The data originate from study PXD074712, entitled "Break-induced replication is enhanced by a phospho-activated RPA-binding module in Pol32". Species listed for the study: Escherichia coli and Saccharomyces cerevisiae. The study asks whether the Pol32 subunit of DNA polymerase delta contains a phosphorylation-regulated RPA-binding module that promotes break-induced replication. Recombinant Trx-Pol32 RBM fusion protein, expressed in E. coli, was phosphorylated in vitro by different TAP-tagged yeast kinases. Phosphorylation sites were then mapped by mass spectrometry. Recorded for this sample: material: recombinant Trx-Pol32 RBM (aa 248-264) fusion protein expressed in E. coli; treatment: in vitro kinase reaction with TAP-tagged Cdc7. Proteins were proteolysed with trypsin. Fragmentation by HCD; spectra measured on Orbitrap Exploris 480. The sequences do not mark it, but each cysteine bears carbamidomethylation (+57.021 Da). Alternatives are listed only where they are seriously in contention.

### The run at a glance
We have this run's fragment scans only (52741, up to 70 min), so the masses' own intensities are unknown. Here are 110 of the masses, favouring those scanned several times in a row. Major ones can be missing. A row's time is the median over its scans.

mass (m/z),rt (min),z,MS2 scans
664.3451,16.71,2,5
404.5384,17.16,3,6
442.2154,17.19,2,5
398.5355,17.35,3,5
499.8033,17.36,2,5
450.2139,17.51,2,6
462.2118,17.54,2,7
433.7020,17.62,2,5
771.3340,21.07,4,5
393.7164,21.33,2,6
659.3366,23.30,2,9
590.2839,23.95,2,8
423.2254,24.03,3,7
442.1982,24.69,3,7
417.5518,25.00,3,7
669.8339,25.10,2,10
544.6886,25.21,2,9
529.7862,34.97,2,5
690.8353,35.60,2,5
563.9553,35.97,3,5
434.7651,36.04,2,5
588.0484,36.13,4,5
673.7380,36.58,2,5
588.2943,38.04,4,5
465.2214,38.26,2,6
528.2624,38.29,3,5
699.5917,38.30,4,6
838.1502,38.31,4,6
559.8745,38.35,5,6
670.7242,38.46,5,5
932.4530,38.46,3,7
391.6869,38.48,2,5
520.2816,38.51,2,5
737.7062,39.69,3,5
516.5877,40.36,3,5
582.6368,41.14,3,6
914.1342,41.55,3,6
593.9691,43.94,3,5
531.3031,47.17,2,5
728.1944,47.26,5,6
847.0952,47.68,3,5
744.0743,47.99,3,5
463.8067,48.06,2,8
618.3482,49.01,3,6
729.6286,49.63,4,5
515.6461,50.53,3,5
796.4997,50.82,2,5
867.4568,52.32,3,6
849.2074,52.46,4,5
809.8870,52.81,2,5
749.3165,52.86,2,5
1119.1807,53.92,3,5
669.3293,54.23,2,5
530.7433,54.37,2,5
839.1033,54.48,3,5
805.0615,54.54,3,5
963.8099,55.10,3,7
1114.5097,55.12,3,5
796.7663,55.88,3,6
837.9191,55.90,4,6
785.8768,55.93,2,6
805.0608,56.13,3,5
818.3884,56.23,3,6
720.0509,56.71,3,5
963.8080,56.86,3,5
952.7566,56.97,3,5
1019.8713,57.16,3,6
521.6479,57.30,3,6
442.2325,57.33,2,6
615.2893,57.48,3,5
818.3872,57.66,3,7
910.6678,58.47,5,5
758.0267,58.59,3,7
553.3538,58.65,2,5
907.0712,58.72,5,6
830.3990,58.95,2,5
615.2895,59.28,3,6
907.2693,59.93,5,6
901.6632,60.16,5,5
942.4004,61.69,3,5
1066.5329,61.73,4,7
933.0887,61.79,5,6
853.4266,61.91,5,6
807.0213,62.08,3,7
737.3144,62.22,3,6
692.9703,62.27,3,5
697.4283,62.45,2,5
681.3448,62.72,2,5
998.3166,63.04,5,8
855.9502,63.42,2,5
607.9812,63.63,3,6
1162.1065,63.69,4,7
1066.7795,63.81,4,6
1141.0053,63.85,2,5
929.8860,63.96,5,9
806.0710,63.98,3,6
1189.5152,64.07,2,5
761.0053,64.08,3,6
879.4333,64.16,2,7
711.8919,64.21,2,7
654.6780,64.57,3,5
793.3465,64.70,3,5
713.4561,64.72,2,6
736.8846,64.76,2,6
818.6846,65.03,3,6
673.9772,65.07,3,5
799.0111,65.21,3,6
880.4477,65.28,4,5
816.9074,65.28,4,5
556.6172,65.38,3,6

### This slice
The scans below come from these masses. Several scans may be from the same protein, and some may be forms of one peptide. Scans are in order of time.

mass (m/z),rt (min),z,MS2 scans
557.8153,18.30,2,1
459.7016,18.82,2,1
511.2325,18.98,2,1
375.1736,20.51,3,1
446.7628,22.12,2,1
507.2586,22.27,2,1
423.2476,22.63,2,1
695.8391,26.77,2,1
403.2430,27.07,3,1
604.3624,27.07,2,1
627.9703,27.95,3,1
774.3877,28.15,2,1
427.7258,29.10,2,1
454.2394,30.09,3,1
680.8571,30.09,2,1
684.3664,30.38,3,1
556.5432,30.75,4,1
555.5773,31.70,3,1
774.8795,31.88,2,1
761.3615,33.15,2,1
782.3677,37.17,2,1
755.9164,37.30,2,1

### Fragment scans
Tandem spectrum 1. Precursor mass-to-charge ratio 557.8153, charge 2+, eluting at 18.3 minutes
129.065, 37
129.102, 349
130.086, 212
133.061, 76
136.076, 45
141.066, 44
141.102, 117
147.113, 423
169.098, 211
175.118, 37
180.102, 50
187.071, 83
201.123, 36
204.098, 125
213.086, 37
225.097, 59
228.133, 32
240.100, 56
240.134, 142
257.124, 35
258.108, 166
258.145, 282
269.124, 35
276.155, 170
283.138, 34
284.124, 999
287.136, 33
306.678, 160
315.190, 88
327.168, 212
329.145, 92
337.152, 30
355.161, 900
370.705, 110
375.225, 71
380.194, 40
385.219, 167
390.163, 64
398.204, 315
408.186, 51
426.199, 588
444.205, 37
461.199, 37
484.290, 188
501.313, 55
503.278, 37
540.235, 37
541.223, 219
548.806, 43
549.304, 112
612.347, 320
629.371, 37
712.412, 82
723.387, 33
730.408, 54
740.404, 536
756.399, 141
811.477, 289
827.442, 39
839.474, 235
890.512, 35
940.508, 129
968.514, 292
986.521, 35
Annotated peaks: 147.11 y1 +K, 276.16 y2 +E, 375.23 y3 +V, 503.28 y4 +Q, 730.41 y6 +VQ, 385.22 b3 +RID, 484.29 b4 +V, 612.35 b5 +Q, 306.68 b5²⁺, 740.40 b6 +Q, 370.71 b6²⁺, 839.47 b7 +V, 968.51 b8 +E, 129.10 y1-H2O, 130.09 y1-NH3, 258.15 y2-H2O, 940.51 y8-H2O, 712.41 a6, 811.48 a7, 548.81 prec-H2O²⁺, 549.30 prec-NH3²⁺
Candidate sequences:
1. RIDVQQVEK (0.99)
Source protein: 4-hydroxy-3-methylbut-2-en-1-yl diphosphate synthase (flavodoxin) (ispG, P62622)

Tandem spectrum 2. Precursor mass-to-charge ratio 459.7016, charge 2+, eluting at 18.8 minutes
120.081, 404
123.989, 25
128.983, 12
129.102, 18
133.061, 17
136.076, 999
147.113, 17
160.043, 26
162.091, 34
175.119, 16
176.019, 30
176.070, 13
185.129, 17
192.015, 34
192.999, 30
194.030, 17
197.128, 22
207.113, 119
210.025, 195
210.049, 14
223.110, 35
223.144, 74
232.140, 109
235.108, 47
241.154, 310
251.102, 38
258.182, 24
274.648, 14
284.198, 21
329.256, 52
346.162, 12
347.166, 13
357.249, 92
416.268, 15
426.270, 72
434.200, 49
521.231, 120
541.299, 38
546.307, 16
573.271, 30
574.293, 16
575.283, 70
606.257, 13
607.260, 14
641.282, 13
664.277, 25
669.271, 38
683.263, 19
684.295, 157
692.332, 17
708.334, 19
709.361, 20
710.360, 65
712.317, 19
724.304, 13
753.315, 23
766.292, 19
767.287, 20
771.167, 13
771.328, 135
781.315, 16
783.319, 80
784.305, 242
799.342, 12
Annotated peaks: 175.12 y1 +R, 232.14 y2 +G, 347.17 y3 +D, 434.20 y4 +S, 521.23 y5 +S, 684.30 y6 +Y, 771.33 y7 +S, 235.11 b2 +FS, 753.32 y7-H2O, 207.11 a2, 223.11 int(SY-CO), 251.10 int(SY), 120.08 imm(F), 136.08 imm(Y)
Candidate sequences:
1. FSYSSDGR (0.99)
Source protein: RNA 2'-phosphotransferase (kptA, P39380)

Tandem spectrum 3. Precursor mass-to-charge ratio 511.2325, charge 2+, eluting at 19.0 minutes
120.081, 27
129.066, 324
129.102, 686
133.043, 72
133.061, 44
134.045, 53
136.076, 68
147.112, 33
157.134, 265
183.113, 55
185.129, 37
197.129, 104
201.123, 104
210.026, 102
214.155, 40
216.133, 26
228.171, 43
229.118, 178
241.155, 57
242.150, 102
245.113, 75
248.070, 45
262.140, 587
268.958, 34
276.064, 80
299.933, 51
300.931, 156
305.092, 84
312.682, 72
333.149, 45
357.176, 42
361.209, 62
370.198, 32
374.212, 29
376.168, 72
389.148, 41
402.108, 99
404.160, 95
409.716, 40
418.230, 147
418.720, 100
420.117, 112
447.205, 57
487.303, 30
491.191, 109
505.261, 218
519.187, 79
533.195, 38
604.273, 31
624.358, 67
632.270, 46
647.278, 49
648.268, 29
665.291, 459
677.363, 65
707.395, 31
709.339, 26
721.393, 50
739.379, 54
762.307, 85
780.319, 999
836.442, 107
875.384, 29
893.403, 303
Annotated peaks: 134.05 y1 +D, 262.14 y2 +K, 361.21 y3 +V, 418.23 y4 +G, 505.26 y5 +S, 665.29 y6 +C, 333.15 y6²⁺, 780.32 y7 +D, 893.40 y8 +L, 447.21 y8²⁺, 129.07 b2 +GA, 242.15 b3 +L, 357.18 b4 +D, 245.11 y2-NH3, 647.28 y6-H2O, 648.27 y6-NH3, 762.31 y7-H2O, 875.38 y8-H2O, 214.16 a3, 157.13 int(AL-CO), 185.13 int(AL), 201.12 int(LD-CO), 228.17 int(VK), 229.12 int(LD), 248.07 int(CS), 276.06 int(DC), 305.09 int(CSG), 389.15 int(LDC), 404.16 int(CSGV), 420.12 int(DCSG), 133.04 imm(C(cam))
Candidate sequences:
1. GALDCSGVKD (0.99)
Source protein: Small ribosomal subunit protein uS12 (rpsL, P0A7S5)

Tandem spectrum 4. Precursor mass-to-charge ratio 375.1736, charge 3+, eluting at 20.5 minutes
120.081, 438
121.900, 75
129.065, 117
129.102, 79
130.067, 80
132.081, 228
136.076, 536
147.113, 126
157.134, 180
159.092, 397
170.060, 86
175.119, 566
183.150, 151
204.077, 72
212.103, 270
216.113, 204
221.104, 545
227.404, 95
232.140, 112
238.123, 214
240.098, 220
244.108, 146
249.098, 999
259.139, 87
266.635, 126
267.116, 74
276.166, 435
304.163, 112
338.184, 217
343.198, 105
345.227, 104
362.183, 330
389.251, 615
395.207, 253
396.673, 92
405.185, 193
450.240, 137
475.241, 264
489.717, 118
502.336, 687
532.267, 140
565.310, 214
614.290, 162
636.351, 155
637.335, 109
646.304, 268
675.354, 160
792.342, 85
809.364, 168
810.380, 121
Annotated peaks: 175.12 y1 +R, 232.14 y2 +G, 395.21 y3 +Y, 532.27 y4 +H, 266.64 y4²⁺, 646.30 y5 +N, 809.36 y6 +Y, 405.19 y6²⁺, 129.07 b2 +AG, 792.34 y6-NH3, 396.67 y6-NH3²⁺, 489.72 y7-NH3²⁺, 136.08 imm(Y), 159.09 imm(W)
Candidate sequences:
1. AGWYNHYGR (0.99)
Source protein: Membrane-bound lytic murein transglycosylase A (mltA, P0A936)

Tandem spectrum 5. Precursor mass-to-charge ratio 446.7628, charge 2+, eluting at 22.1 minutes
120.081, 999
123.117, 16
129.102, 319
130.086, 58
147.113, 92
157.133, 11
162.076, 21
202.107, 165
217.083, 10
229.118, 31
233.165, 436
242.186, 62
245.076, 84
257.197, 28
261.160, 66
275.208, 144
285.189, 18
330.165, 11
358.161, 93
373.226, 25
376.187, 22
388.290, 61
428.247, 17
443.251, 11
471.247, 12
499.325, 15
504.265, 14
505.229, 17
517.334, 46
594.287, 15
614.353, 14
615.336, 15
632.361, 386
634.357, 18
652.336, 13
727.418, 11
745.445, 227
Annotated peaks: 147.11 y1 +K, 275.21 y2 +K, 388.29 y3 +I, 517.33 y4 +E, 632.36 y5 +D, 745.45 y6 +L, 373.23 y6²⁺, 261.16 b2 +FL, 376.19 b3 +D, 505.23 b4 +E, 129.10 y1-H2O, 130.09 y1-NH3, 257.20 y2-H2O, 499.33 y4-H2O, 614.35 y5-H2O, 615.34 y5-NH3, 233.17 a2, 217.08 int(DE-CO), 229.12 int(LD), 242.19 int(IK), 245.08 int(DE), 358.16 int(LDE), 471.25 int(LDEI), 120.08 imm(F)
Candidate sequences:
1. FLDEIKK (0.90)
Source protein: RNA 2'-phosphotransferase (kptA, P39380)

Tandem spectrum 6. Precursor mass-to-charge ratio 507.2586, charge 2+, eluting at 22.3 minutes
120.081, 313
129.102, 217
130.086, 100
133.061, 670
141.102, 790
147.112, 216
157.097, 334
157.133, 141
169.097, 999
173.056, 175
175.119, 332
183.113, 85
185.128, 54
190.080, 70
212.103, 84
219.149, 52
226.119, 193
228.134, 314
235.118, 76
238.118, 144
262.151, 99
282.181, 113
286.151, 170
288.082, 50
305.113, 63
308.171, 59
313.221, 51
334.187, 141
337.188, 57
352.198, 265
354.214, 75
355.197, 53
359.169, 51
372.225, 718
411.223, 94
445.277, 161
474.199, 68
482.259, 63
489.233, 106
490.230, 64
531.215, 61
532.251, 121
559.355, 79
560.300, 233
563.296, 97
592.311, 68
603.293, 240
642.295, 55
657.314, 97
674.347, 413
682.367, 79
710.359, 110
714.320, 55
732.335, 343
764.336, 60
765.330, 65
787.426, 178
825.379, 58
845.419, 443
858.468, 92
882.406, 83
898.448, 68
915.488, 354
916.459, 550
Annotated peaks: 147.11 y1 +K, 372.23 y3 +PQ, 532.25 y4 +C, 603.29 y5 +A, 732.34 y6 +E, 845.42 y7 +L, 916.46 y8 +A, 169.10 b2 +PA, 282.18 b3 +L, 411.22 b4 +E, 482.26 b5 +A, 642.30 b6 +C, 129.10 y1-H2O, 130.09 y1-NH3, 354.21 y3-H2O, 355.20 y3-NH3, 714.32 y6-H2O, 898.45 y8-H2O, 141.10 a2, 157.13 int(AL-CO), 185.13 int(AL), 226.12 int(PQ), 474.20 int(LEAC)
Candidate sequences:
1. PALEACPQK (0.99)
Source protein: Small ribosomal subunit protein uS12 (rpsL, P0A7S5)

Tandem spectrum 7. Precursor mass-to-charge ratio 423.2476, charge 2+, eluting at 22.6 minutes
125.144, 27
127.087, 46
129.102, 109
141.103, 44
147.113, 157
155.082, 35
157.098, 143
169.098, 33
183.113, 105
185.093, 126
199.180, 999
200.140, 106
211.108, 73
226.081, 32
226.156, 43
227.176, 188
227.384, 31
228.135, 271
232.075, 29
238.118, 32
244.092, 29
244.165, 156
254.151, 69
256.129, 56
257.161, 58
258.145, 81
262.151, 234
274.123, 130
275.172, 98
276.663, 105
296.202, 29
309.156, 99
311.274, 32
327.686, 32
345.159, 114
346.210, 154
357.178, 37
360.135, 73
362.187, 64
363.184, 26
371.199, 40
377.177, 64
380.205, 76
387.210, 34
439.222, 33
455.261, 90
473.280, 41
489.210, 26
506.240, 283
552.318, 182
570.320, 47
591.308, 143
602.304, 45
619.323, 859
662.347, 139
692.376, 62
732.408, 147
Annotated peaks: 147.11 y1 +K, 275.17 y2 +Q, 346.21 y3 +A, 506.24 y4 +C, 619.32 y5 +L, 732.41 y6 +I, 227.18 b2 +LI, 129.10 y1-H2O, 257.16 y2-H2O, 258.15 y2-NH3, 489.21 y4-NH3, 199.18 a2, 232.08 int(CA), 274.12 int(LC), 345.16 int(LCA), 360.14 int(CAQ), 387.21 int(ILC)
Candidate sequences:
1. LILCAQK (0.98)
Source protein: RNA 2'-phosphotransferase (kptA, P39380)

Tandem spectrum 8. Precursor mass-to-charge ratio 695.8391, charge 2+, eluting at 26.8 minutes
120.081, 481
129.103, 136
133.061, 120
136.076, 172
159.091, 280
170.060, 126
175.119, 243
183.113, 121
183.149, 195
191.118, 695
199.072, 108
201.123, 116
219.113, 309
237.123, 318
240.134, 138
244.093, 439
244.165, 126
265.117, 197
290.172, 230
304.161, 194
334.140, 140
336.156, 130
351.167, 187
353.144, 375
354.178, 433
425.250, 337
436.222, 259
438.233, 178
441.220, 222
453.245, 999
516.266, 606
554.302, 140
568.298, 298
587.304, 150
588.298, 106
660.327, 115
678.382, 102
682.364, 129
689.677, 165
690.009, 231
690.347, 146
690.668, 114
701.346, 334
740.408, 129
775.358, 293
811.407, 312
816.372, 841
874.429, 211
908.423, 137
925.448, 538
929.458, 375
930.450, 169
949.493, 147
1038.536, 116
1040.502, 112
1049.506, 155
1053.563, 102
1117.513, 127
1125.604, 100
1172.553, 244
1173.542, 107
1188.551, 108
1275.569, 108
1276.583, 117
Annotated peaks: 175.12 y1 +R, 304.16 y2 +E, 441.22 y3 +H, 554.30 y4 +L, 682.36 y5 +Q, 811.41 y6 +E, 925.45 y7 +N, 1038.54 y8 +L, 568.30 y9²⁺ +P, 199.07 b2 +TN(-nh3), 353.14 b4 +GP, 908.42 y7-NH3, 588.30 y10-NH3²⁺
Candidate sequences:
1. TN(-nh3)GPLNEQLHER (0.65)
2. something unlisted (0.35)
Source protein: Disulfide-bond oxidoreductase YghU (yghU, Q46845), if the peptide is right

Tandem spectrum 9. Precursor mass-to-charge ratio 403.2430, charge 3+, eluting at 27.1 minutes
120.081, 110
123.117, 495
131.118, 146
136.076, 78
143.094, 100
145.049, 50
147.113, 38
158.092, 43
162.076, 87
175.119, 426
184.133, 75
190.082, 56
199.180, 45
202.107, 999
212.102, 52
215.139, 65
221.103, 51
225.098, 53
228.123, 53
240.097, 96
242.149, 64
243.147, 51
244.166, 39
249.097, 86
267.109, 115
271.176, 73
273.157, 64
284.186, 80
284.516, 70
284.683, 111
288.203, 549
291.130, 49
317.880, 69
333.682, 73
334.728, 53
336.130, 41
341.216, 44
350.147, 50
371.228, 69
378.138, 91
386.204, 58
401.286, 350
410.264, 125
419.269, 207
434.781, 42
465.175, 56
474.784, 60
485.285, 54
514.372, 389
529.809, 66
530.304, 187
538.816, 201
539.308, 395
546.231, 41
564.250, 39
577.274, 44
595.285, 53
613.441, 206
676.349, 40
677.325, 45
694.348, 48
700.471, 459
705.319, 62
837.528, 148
Annotated peaks: 175.12 y1 +R, 288.20 y2 +I, 401.29 y3 +L, 514.37 y4 +I, 613.44 y5 +V, 700.47 y6 +S, 837.53 y7 +H, 419.27 y7²⁺, 242.15 b2 +LQ, 595.29 b5 +EHS, 694.35 b6 +V, 158.09 y1-NH3, 271.18 y2-NH3, 410.26 y7-H2O²⁺, 474.78 y8-H2O²⁺, 538.82 y9-H2O²⁺, 539.31 y9-NH3²⁺, 577.27 b5-H2O, 677.33 b6-NH3, 225.10 int(HS), 249.10 int(EH-H2O), 267.11 int(EH)
Candidate sequences:
1. LQEHSVILIR (0.99)
Source protein: Small ribosomal subunit protein uS12 (rpsL, P0A7S5)

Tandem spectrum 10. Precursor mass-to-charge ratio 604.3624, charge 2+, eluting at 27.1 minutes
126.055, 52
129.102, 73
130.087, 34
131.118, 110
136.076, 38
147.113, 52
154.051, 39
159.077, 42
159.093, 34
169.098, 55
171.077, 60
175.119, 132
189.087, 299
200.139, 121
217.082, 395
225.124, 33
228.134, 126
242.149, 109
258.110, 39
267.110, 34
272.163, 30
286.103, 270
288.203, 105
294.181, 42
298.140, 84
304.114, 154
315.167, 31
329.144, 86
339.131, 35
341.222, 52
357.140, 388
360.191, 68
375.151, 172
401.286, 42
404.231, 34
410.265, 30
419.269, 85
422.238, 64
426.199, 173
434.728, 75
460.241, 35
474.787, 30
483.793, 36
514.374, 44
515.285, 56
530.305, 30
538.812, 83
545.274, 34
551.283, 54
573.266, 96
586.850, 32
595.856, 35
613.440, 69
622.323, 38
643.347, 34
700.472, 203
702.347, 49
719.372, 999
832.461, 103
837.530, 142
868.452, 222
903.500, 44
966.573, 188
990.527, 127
The same neutral mass as scan 9, in a different charge state and at about the same time. Recurring here: that scan's y1, y2, y3, y4, y5, y6, y7 and y7²⁺.
Annotated peaks: 175.12 y1 +R, 288.20 y2 +I, 401.29 y3 +L, 514.37 y4 +I, 613.44 y5 +V, 700.47 y6 +S, 837.53 y7 +H, 419.27 y7²⁺, 966.57 y8 +E, 483.79 y8²⁺, 242.15 b2 +LQ, 410.27 y7-H2O²⁺, 474.79 y8-H2O²⁺, 538.81 y9-H2O²⁺, 225.12 b2-NH3, 903.50 b8-NH3
Candidate sequences:
1. LQEHSVILIR (0.99)
Source protein: Small ribosomal subunit protein uS12 (rpsL, P0A7S5)

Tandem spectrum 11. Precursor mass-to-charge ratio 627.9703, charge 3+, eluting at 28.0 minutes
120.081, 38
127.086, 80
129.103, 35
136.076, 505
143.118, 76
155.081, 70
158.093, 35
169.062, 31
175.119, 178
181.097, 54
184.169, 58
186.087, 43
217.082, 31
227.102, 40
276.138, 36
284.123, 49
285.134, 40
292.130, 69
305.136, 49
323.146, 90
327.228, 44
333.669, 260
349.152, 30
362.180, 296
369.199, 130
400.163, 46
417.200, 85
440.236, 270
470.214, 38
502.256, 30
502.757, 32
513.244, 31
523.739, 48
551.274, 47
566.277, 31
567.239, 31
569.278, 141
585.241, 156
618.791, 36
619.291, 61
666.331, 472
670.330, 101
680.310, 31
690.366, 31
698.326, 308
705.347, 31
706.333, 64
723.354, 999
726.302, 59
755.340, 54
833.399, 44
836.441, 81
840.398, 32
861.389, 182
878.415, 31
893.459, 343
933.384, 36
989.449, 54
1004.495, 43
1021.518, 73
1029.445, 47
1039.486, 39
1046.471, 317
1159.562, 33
Annotated peaks: 175.12 y1 +R, 369.20 y3 +GH, 440.24 y4 +A, 569.28 y5 +E, 666.33 y6 +P, 333.67 y6²⁺, 723.35 y7 +G, 362.18 y7²⁺, 836.44 y8 +I, 893.46 y9 +G, 1021.52 y10 +Q, 566.28 y15³⁺, 186.09 b2 +GQ, 323.15 b3 +H, 470.21 b4 +F, 585.24 b5 +D, 698.33 b6 +I, 861.39 b7 +Y, 989.45 b8 +Q, 1046.47 b9 +G, 523.74 b9²⁺, 1159.56 b10 +I, 276.14 y5-H2O²⁺, 705.35 y7-H2O, 706.33 y7-NH3, 1004.50 y10-NH3, 502.26 y10-H2O²⁺, 840.40 y15-NH3²⁺, 169.06 b2-NH3, 305.14 b3-H2O, 680.31 b6-H2O, 1029.45 b9-NH3, 158.09 a2, 670.33 a6, 833.40 a7, 127.09 int(GP-CO), 155.08 int(GP), 227.10 int(PE), 284.12 int(GPE), 285.13 int(HF), 292.13 int(YQ), 349.15 int(YQG), 400.16 int(HFD), 513.24 int(HFDI), 120.08 imm(F), 136.08 imm(Y), 502.76 y10-H2O²⁺ iso1
Candidate sequences:
1. GQHFDIYQGIGPEAGHR (0.99)
Source protein: Membrane-bound lytic murein transglycosylase A (mltA, P0A936)

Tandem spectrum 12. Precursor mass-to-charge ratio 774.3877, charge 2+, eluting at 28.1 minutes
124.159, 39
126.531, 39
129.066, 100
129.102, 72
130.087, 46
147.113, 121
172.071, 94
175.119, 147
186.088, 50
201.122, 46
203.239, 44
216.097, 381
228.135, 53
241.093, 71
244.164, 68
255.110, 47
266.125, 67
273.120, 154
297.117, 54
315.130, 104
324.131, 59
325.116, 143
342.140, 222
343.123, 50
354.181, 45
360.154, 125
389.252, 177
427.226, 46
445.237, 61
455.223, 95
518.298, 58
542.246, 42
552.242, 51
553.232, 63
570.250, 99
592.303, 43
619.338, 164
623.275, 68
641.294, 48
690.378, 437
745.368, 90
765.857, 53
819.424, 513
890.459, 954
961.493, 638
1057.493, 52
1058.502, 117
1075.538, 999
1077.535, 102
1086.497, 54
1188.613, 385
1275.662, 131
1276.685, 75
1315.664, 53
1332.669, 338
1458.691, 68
Annotated peaks: 175.12 y1 +R, 389.25 y3 +TL, 518.30 y4 +E, 619.34 y5 +T, 690.38 y6 +A, 819.42 y7 +E, 890.46 y8 +A, 961.49 y9 +A, 1075.54 y10 +N, 1188.61 y11 +L, 1275.66 y12 +S, 1332.67 y13 +G, 216.10 b2 +TN, 273.12 b3 +G, 360.15 b4 +S, 1058.50 y10-NH3, 1315.66 y13-NH3, 255.11 b3-H2O, 342.14 b4-H2O, 343.12 b4-NH3, 455.22 b5-H2O, 570.25 b6-NH3, 641.29 b7-NH3, 172.07 int(NG), 186.09 int(NA), 201.12 int(SL), 228.14 int(LN)
Candidate sequences:
1. TNGSLNAAEATETLR (0.99)
Source protein: Penicillin-binding protein activator LpoB (lpoB, P0AB39)

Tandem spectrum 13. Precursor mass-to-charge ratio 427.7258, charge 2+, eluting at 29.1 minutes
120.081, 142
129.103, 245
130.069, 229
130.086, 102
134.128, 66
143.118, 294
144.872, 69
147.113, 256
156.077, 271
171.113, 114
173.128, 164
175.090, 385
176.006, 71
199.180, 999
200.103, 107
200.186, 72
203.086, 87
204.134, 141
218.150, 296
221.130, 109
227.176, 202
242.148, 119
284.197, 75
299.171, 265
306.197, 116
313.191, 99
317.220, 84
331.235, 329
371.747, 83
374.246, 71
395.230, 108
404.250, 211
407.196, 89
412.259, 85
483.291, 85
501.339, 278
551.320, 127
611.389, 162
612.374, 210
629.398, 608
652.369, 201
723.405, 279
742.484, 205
Annotated peaks: 147.11 y1 +K, 204.13 y2 +G, 317.22 y3 +L, 404.25 y4 +S, 551.32 y5 +F, 652.37 y6 +T, 723.41 y7 +A, 203.09 b2 +MA, 129.10 y1-H2O, 130.09 y1-NH3, 175.09 a2, 407.20 int(ATFS), 120.08 imm(F)
Candidate sequences:
1. MATFSLGK (0.99)
Source protein: Putative RNA-binding protein YbcJ (ybcJ, P0AAS7)
Further peaks fit a co-eluting peptide: LLQAVLAK/2 at m/z 428.29, with 218.15 y2, 227.18 b2, 331.24 y3, 501.34 y5, 629.40 y6, 742.48 y7

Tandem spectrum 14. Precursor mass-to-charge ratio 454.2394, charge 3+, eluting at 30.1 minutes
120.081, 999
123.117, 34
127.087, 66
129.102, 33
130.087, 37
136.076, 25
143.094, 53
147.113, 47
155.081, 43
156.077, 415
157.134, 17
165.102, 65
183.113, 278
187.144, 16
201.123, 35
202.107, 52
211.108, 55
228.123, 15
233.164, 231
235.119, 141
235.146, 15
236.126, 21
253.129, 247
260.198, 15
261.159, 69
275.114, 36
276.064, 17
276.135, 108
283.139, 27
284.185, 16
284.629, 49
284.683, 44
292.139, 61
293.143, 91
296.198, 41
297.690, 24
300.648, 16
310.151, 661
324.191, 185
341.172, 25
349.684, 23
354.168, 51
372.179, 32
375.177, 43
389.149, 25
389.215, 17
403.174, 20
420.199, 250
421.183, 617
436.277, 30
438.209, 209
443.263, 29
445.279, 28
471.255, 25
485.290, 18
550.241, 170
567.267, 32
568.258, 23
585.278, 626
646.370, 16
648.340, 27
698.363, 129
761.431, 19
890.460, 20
Annotated peaks: 147.11 y1 +K, 260.20 y2 +L, 187.14 y3²⁺ +L, 648.34 y5 +CD, 761.43 y6 +L, 890.46 y7 +E, 235.12 b2 +HP, 372.18 b3 +H, 471.26 b4 +V, 236.13 b4²⁺, 300.65 b5²⁺ +E, 129.10 y1-H2O, 130.09 y1-NH3, 354.17 b3-H2O
Candidate sequences:
1. HPHVELCDLLK (0.90)
Source protein: Putative RNA-binding protein YbcJ (ybcJ, P0AAS7)

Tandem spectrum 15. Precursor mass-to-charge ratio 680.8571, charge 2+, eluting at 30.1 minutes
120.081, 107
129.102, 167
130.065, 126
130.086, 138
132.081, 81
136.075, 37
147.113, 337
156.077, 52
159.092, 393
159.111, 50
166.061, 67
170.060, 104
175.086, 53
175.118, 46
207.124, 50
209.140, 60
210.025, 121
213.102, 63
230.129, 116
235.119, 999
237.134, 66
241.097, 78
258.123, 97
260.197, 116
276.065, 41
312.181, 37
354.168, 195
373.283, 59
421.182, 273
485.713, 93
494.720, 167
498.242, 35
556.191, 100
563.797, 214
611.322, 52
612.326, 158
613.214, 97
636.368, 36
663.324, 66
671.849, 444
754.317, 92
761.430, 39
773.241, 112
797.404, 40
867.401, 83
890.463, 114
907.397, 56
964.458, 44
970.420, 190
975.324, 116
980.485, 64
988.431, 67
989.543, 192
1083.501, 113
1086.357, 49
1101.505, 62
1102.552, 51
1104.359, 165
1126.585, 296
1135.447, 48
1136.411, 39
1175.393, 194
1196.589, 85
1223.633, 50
Same neutral mass as scan 14, in a different charge state and at about the same time. Shared peaks include scan 14's b2, y1, y2, y6 and y7.
Annotated peaks: 147.11 y1 +K, 260.20 y2 +L, 373.28 y3 +L, 761.43 y6 +LCD, 890.46 y7 +E, 989.54 y8 +V, 1126.59 y9 +H, 563.80 y9²⁺, 1223.63 y10 +P, 612.33 y10²⁺, 235.12 b2 +HP, 988.43 b8, 494.72 b8²⁺, 1101.51 b9 +L, 129.10 y1-H2O, 130.09 y1-NH3, 354.17 b3-H2O, 970.42 b8-H2O, 485.71 b8-H2O²⁺, 1083.50 b9-H2O, 1196.59 b10-H2O, 207.12 a2, 671.85 prec-H2O²⁺, 209.14 int(HV-CO), 237.13 int(HV), 276.07 int(CD)
Candidate sequences:
1. HPHVELCDLLK (0.99)
Source protein: Putative RNA-binding protein YbcJ (ybcJ, P0AAS7)

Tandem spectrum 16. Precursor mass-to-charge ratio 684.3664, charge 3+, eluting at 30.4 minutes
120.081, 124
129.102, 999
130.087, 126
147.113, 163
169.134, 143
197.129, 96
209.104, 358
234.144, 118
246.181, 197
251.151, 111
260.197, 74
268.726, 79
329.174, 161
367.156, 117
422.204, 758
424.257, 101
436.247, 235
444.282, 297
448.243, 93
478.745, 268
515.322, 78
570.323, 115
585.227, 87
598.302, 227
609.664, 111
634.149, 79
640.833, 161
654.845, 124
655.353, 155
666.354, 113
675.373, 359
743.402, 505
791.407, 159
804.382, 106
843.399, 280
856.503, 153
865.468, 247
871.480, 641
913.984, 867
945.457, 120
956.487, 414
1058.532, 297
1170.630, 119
Annotated peaks: 147.11 y1 +K, 234.14 y2 +S, 444.28 y4 +PL, 515.32 y5 +A, 743.40 y7 +PM, 856.50 y8 +L, 209.10 b2 +AH, 367.16 b7²⁺, 945.46 b9 +VL, 1058.53 b10 +I, 598.30 b11²⁺ +H, 654.85 b12²⁺ +L, 129.10 y1-H2O, 130.09 y1-NH3, 655.35 b12²⁺ iso1
Candidate sequences:
1. AHNSGHEVLIHLPMAPLSK (0.99)
Source protein: Uncharacterized protein YibQ (yibQ, P37691)

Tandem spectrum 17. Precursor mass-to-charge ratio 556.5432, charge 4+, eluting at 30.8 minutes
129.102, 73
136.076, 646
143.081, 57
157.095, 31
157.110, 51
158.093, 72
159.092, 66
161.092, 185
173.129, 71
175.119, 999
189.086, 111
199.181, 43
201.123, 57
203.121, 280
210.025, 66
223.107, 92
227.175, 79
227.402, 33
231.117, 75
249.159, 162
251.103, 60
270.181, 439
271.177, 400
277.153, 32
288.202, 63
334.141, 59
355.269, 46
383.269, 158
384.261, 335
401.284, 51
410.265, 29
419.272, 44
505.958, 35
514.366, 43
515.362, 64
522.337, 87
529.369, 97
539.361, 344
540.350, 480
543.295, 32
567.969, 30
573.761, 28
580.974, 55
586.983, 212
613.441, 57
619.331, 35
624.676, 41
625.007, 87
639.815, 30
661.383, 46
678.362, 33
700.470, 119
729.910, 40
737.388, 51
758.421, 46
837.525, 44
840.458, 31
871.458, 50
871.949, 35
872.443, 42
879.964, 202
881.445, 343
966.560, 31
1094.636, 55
Compared with scan 10, the neutral mass is about 1015.43 Da heavier. Recurring here: scan 10's y2, y3, y4, y5, y6, y7, y7²⁺ and y8.
Annotated peaks: 175.12 y1 +R, 288.20 y2 +I, 401.28 y3 +L, 514.37 y4 +I, 613.44 y5 +V, 700.47 y6 +S, 837.53 y7 +H, 419.27 y7²⁺, 966.56 y8 +E, 1094.64 y9 +Q, 661.38 y11²⁺ +NL, 729.91 y12²⁺ +H, 758.42 y13²⁺ +G, 505.96 y13³⁺, 567.97 y15³⁺ +GE, 879.96 y16²⁺ +G, 586.98 y16³⁺, 624.68 y17³⁺ +I, 189.09 b2 +TS, 157.11 y1-H2O, 158.09 y1-NH3, 271.18 y2-NH3, 384.26 y3-NH3, 410.27 y7-H2O²⁺, 871.46 y16-NH3²⁺, 334.14 b3-H2O, 161.09 a2, 199.18 int(IL-CO), 223.11 int(SY-CO), 227.18 int(IL), 249.16 int(YI-CO), 251.10 int(SY), 277.15 int(YI), 136.08 imm(Y), 625.01 y17³⁺ iso1
Candidate sequences:
1. TSYIGGEGHNLQEHSVILIR (0.99)
Source protein: Small ribosomal subunit protein uS12 (rpsL, P0A7S5)

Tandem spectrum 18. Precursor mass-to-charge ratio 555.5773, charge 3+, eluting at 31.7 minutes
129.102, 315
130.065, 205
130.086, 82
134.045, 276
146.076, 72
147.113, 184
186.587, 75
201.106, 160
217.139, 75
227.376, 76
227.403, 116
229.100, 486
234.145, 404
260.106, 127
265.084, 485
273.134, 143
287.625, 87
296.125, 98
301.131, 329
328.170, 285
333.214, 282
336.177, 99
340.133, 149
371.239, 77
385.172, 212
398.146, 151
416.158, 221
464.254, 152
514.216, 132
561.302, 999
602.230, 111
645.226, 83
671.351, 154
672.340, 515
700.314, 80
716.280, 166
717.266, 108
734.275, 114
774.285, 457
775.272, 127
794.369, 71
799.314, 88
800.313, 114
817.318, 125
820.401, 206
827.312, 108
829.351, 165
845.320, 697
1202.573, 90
Annotated peaks: 147.11 y1 +K, 234.15 y2 +S, 333.21 y3 +V, 464.25 y4 +M, 561.30 y5 +P, 820.40 y7 +MQ, 301.13 b2 +HY, 416.16 b3 +D, 602.23 b4 +W, 717.27 b5 +N(deam), 774.29 b6 +G, 845.32 b7 +A, 129.10 y1-H2O, 130.09 y1-NH3, 671.35 y6-H2O, 672.34 y6-NH3, 336.18 y6-H2O²⁺, 398.15 b3-H2O, 827.31 b7-H2O, 273.13 a2, 201.11 int(PM-CO), 229.10 int(PM), 260.11 int(MQ), 328.17 int(PMV)
Candidate sequences:
1. HYDWN(deam)GAMQPMVSK (0.95)
Source protein: Penicillin-binding protein activator LpoB (lpoB, P0AB39)

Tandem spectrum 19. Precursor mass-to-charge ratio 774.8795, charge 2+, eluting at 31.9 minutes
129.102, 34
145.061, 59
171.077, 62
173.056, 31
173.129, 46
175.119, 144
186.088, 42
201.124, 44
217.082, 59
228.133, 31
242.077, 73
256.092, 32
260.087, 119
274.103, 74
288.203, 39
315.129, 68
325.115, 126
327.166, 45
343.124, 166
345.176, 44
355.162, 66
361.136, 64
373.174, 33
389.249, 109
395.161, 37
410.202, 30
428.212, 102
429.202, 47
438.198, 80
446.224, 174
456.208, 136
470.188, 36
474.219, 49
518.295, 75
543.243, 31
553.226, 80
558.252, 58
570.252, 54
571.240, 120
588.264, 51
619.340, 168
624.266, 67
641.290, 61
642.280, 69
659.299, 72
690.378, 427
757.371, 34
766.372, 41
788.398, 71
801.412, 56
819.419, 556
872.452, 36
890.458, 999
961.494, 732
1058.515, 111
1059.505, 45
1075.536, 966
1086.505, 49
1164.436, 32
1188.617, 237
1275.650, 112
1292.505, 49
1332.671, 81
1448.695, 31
Relative to scan 12, the neutral mass is about 0.98 Da heavier. Recurring here: scan 12's y6, y7, y8, y9, y10, y11, y12 and y13. Moved by the same mass: scan 12's b2 to 217.08, b3 to 274.10, b4 to 361.14.
Annotated peaks: 175.12 y1 +R, 288.20 y2 +L, 389.25 y3 +T, 518.30 y4 +E, 619.34 y5 +T, 690.38 y6 +A, 819.42 y7 +E, 890.46 y8 +A, 961.49 y9 +A, 1075.54 y10 +N, 1188.62 y11 +L, 1275.65 y12 +S, 1332.67 y13 +G, 217.08 b2 +TN(deam), 274.10 b3 +G, 361.14 b4 +S, 474.22 b5 +L, 588.26 b6 +N, 659.30 b7 +A, 801.41 y7-H2O, 872.45 y8-H2O, 1058.52 y10-NH3, 256.09 b3-H2O, 343.12 b4-H2O, 456.21 b5-H2O, 570.25 b6-H2O, 571.24 b6-NH3, 641.29 b7-H2O, 446.22 a5, 766.37 prec-NH3²⁺, 145.06 int(GS), 173.06 int(N(deam)G), 173.13 int(SL-CO), 186.09 int(NA), 201.12 int(SL), 228.13 int(LN), 242.08 int(N(deam)GS-H2O), 260.09 int(N(deam)GS), 373.17 int(N(deam)GSL)
Candidate sequences:
1. TN(deam)GSLNAAEATETLR (0.98)
Source protein: Penicillin-binding protein activator LpoB (lpoB, P0AB39)

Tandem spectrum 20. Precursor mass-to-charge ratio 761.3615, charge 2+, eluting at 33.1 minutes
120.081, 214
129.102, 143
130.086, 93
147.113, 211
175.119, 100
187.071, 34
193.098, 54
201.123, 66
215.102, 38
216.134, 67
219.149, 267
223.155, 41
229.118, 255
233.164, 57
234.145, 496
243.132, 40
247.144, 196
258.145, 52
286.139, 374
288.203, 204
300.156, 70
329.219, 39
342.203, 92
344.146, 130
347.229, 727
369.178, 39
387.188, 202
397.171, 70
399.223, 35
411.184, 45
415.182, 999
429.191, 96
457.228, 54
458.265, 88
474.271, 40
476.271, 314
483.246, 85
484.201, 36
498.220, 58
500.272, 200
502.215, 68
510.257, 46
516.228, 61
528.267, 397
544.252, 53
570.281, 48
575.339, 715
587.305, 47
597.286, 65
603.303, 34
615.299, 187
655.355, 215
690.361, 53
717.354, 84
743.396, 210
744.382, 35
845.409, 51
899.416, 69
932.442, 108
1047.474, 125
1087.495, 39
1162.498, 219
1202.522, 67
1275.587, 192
Annotated peaks: 175.12 y1 +R, 288.20 y2 +I, 474.27 y4 +AD, 603.30 y5 +E, 717.35 y6 +N, 845.41 y7 +Q, 932.44 y8 +S, 1047.47 y9 +D, 1162.50 y10 +D, 1275.59 y11 +L, 247.14 b2 +VF, 219.15 a2, 120.08 imm(F)
Candidate sequences:
1. VFLDDSQNEADIR (0.99)
Source protein: Uncharacterized protein YibQ (yibQ, P37691)

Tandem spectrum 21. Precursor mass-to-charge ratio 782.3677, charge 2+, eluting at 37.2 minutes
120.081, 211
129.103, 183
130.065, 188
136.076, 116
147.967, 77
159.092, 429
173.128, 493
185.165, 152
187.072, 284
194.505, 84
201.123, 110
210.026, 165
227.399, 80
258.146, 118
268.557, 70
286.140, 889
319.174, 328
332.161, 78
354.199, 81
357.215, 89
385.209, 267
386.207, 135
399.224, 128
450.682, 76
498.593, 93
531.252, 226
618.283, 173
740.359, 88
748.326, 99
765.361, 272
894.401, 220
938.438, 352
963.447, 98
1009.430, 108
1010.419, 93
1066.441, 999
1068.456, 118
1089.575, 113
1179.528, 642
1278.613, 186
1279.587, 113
Annotated peaks: 319.17 y3 +GSR, 531.25 y5 +PD, 618.28 y6 +S, 765.36 y7 +F, 894.40 y8 +E, 1009.43 y9 +D, 1066.44 y10 +G, 1179.53 y11 +L, 1278.61 y12 +V, 187.07 b2 +GE, 286.14 b3 +V, 385.21 b4 +V, 748.33 y7-NH3, 258.15 a3, 357.22 a4, 332.16 int(FSP), 120.08 imm(F)
Candidate sequences:
1. GEVVLGDEFSPDGSR (0.99)
Source protein: Phosphoribosylaminoimidazole-succinocarboxamide synthase (purC, P0A7D9)

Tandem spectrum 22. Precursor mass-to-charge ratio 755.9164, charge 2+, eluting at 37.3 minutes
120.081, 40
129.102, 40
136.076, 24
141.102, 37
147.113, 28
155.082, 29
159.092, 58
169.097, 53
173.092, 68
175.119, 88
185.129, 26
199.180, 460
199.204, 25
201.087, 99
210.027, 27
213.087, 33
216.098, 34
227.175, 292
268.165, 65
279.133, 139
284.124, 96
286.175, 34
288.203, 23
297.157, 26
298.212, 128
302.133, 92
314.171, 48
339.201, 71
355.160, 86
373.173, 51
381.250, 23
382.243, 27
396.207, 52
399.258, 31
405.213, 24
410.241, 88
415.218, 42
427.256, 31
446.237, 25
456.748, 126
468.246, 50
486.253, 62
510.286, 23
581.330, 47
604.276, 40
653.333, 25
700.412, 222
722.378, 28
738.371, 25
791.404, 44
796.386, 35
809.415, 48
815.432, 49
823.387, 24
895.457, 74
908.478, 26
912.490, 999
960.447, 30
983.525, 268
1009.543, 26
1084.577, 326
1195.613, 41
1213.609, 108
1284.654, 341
Annotated peaks: 175.12 y1 +R, 288.20 y2 +L, 700.41 y6, 815.43 y7 +D, 912.49 y8 +P, 456.75 y8²⁺, 983.53 y9 +A, 1084.58 y10 +T, 1213.61 y11 +E, 1284.65 y12 +A, 227.18 b2 +LI, 298.21 b3 +A, 427.26 b4 +E, 895.46 y8-NH3, 1195.61 y11-H2O, 510.29 b5-H2O, 581.33 b6-H2O, 199.18 a2, 399.26 a4, 141.10 int(AP-CO), 155.08 int(TA-H2O), 169.10 int(AP), 173.09 int(TA), 185.13 int(IA), 201.09 int(AE), 213.09 int(PD), 284.12 int(APD), 302.13 int(AET), 314.17 int(IAE), 355.16 int(APDA), 373.17 int(AETA), 415.22 int(IAET)
Candidate sequences:
1. LIAETAPDANNLLR (0.99)
Source protein: ECA polysaccharide chain length modulation protein (wzzE, P0AG01)

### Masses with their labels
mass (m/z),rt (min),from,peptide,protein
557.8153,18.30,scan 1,RIDVQQVEK,ispG
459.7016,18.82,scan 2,FSYSSDGR,kptA
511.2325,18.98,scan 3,GALDCSGVKD,rpsL
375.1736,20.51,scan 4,AGWYNHYGR,mltA
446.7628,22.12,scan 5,FLDEIKK,kptA
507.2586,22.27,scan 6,PALEACPQK,rpsL
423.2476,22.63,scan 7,LILCAQK,kptA
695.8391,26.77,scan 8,TN(-nh3)GPLNEQLHER (uncertain),"yghU, if the peptide is right"
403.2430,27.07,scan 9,LQEHSVILIR,rpsL
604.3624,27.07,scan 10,LQEHSVILIR,rpsL
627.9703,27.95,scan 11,GQHFDIYQGIGPEAGHR,mltA
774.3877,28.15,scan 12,TNGSLNAAEATETLR,lpoB
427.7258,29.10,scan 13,MATFSLGK,ybcJ
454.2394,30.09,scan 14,HPHVELCDLLK,ybcJ
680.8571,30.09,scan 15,HPHVELCDLLK,ybcJ
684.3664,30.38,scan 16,AHNSGHEVLIHLPMAPLSK,yibQ
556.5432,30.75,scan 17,TSYIGGEGHNLQEHSVILIR,rpsL
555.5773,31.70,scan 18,HYDWN(deam)GAMQPMVSK,lpoB
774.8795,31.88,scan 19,TN(deam)GSLNAAEATETLR,lpoB
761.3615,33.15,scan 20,VFLDDSQNEADIR,yibQ
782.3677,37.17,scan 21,GEVVLGDEFSPDGSR,purC
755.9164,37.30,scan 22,LIAETAPDANNLLR,wzzE

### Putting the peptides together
- Scans 2, 5 and 7: 3 peptides of RNA 2'-phosphotransferase (kptA, P39380). These scans cover residues 42-48, 70-77 and 111-117 of its 184 residues.
- Scans 3, 6, 9, 10 and 17: 4 peptides of Small ribosomal subunit protein uS12 (rpsL, P0A7S5). These scans cover residues 22-30, 64-83 and 100-109 of its 124 residues.
- Scans 4 and 11: 2 peptides of Membrane-bound lytic murein transglycosylase A (mltA, P0A936). These scans cover residues 324-349 of its 365 residues.
- Scans 12, 18 and 19: 2 peptides of Penicillin-binding protein activator LpoB (lpoB, P0AB39). These scans cover residues 77-90 and 112-126 of its 213 residues.
- Scans 13, 14 and 15: 2 peptides of Putative RNA-binding protein YbcJ (ybcJ, P0AAS7). These scans cover residues 1-19 of its 70 residues.
- Scans 16 and 20: 2 peptides of Uncharacterized protein YibQ (yibQ, P37691). These scans cover residues 68-86 and 176-188 of its 319 residues.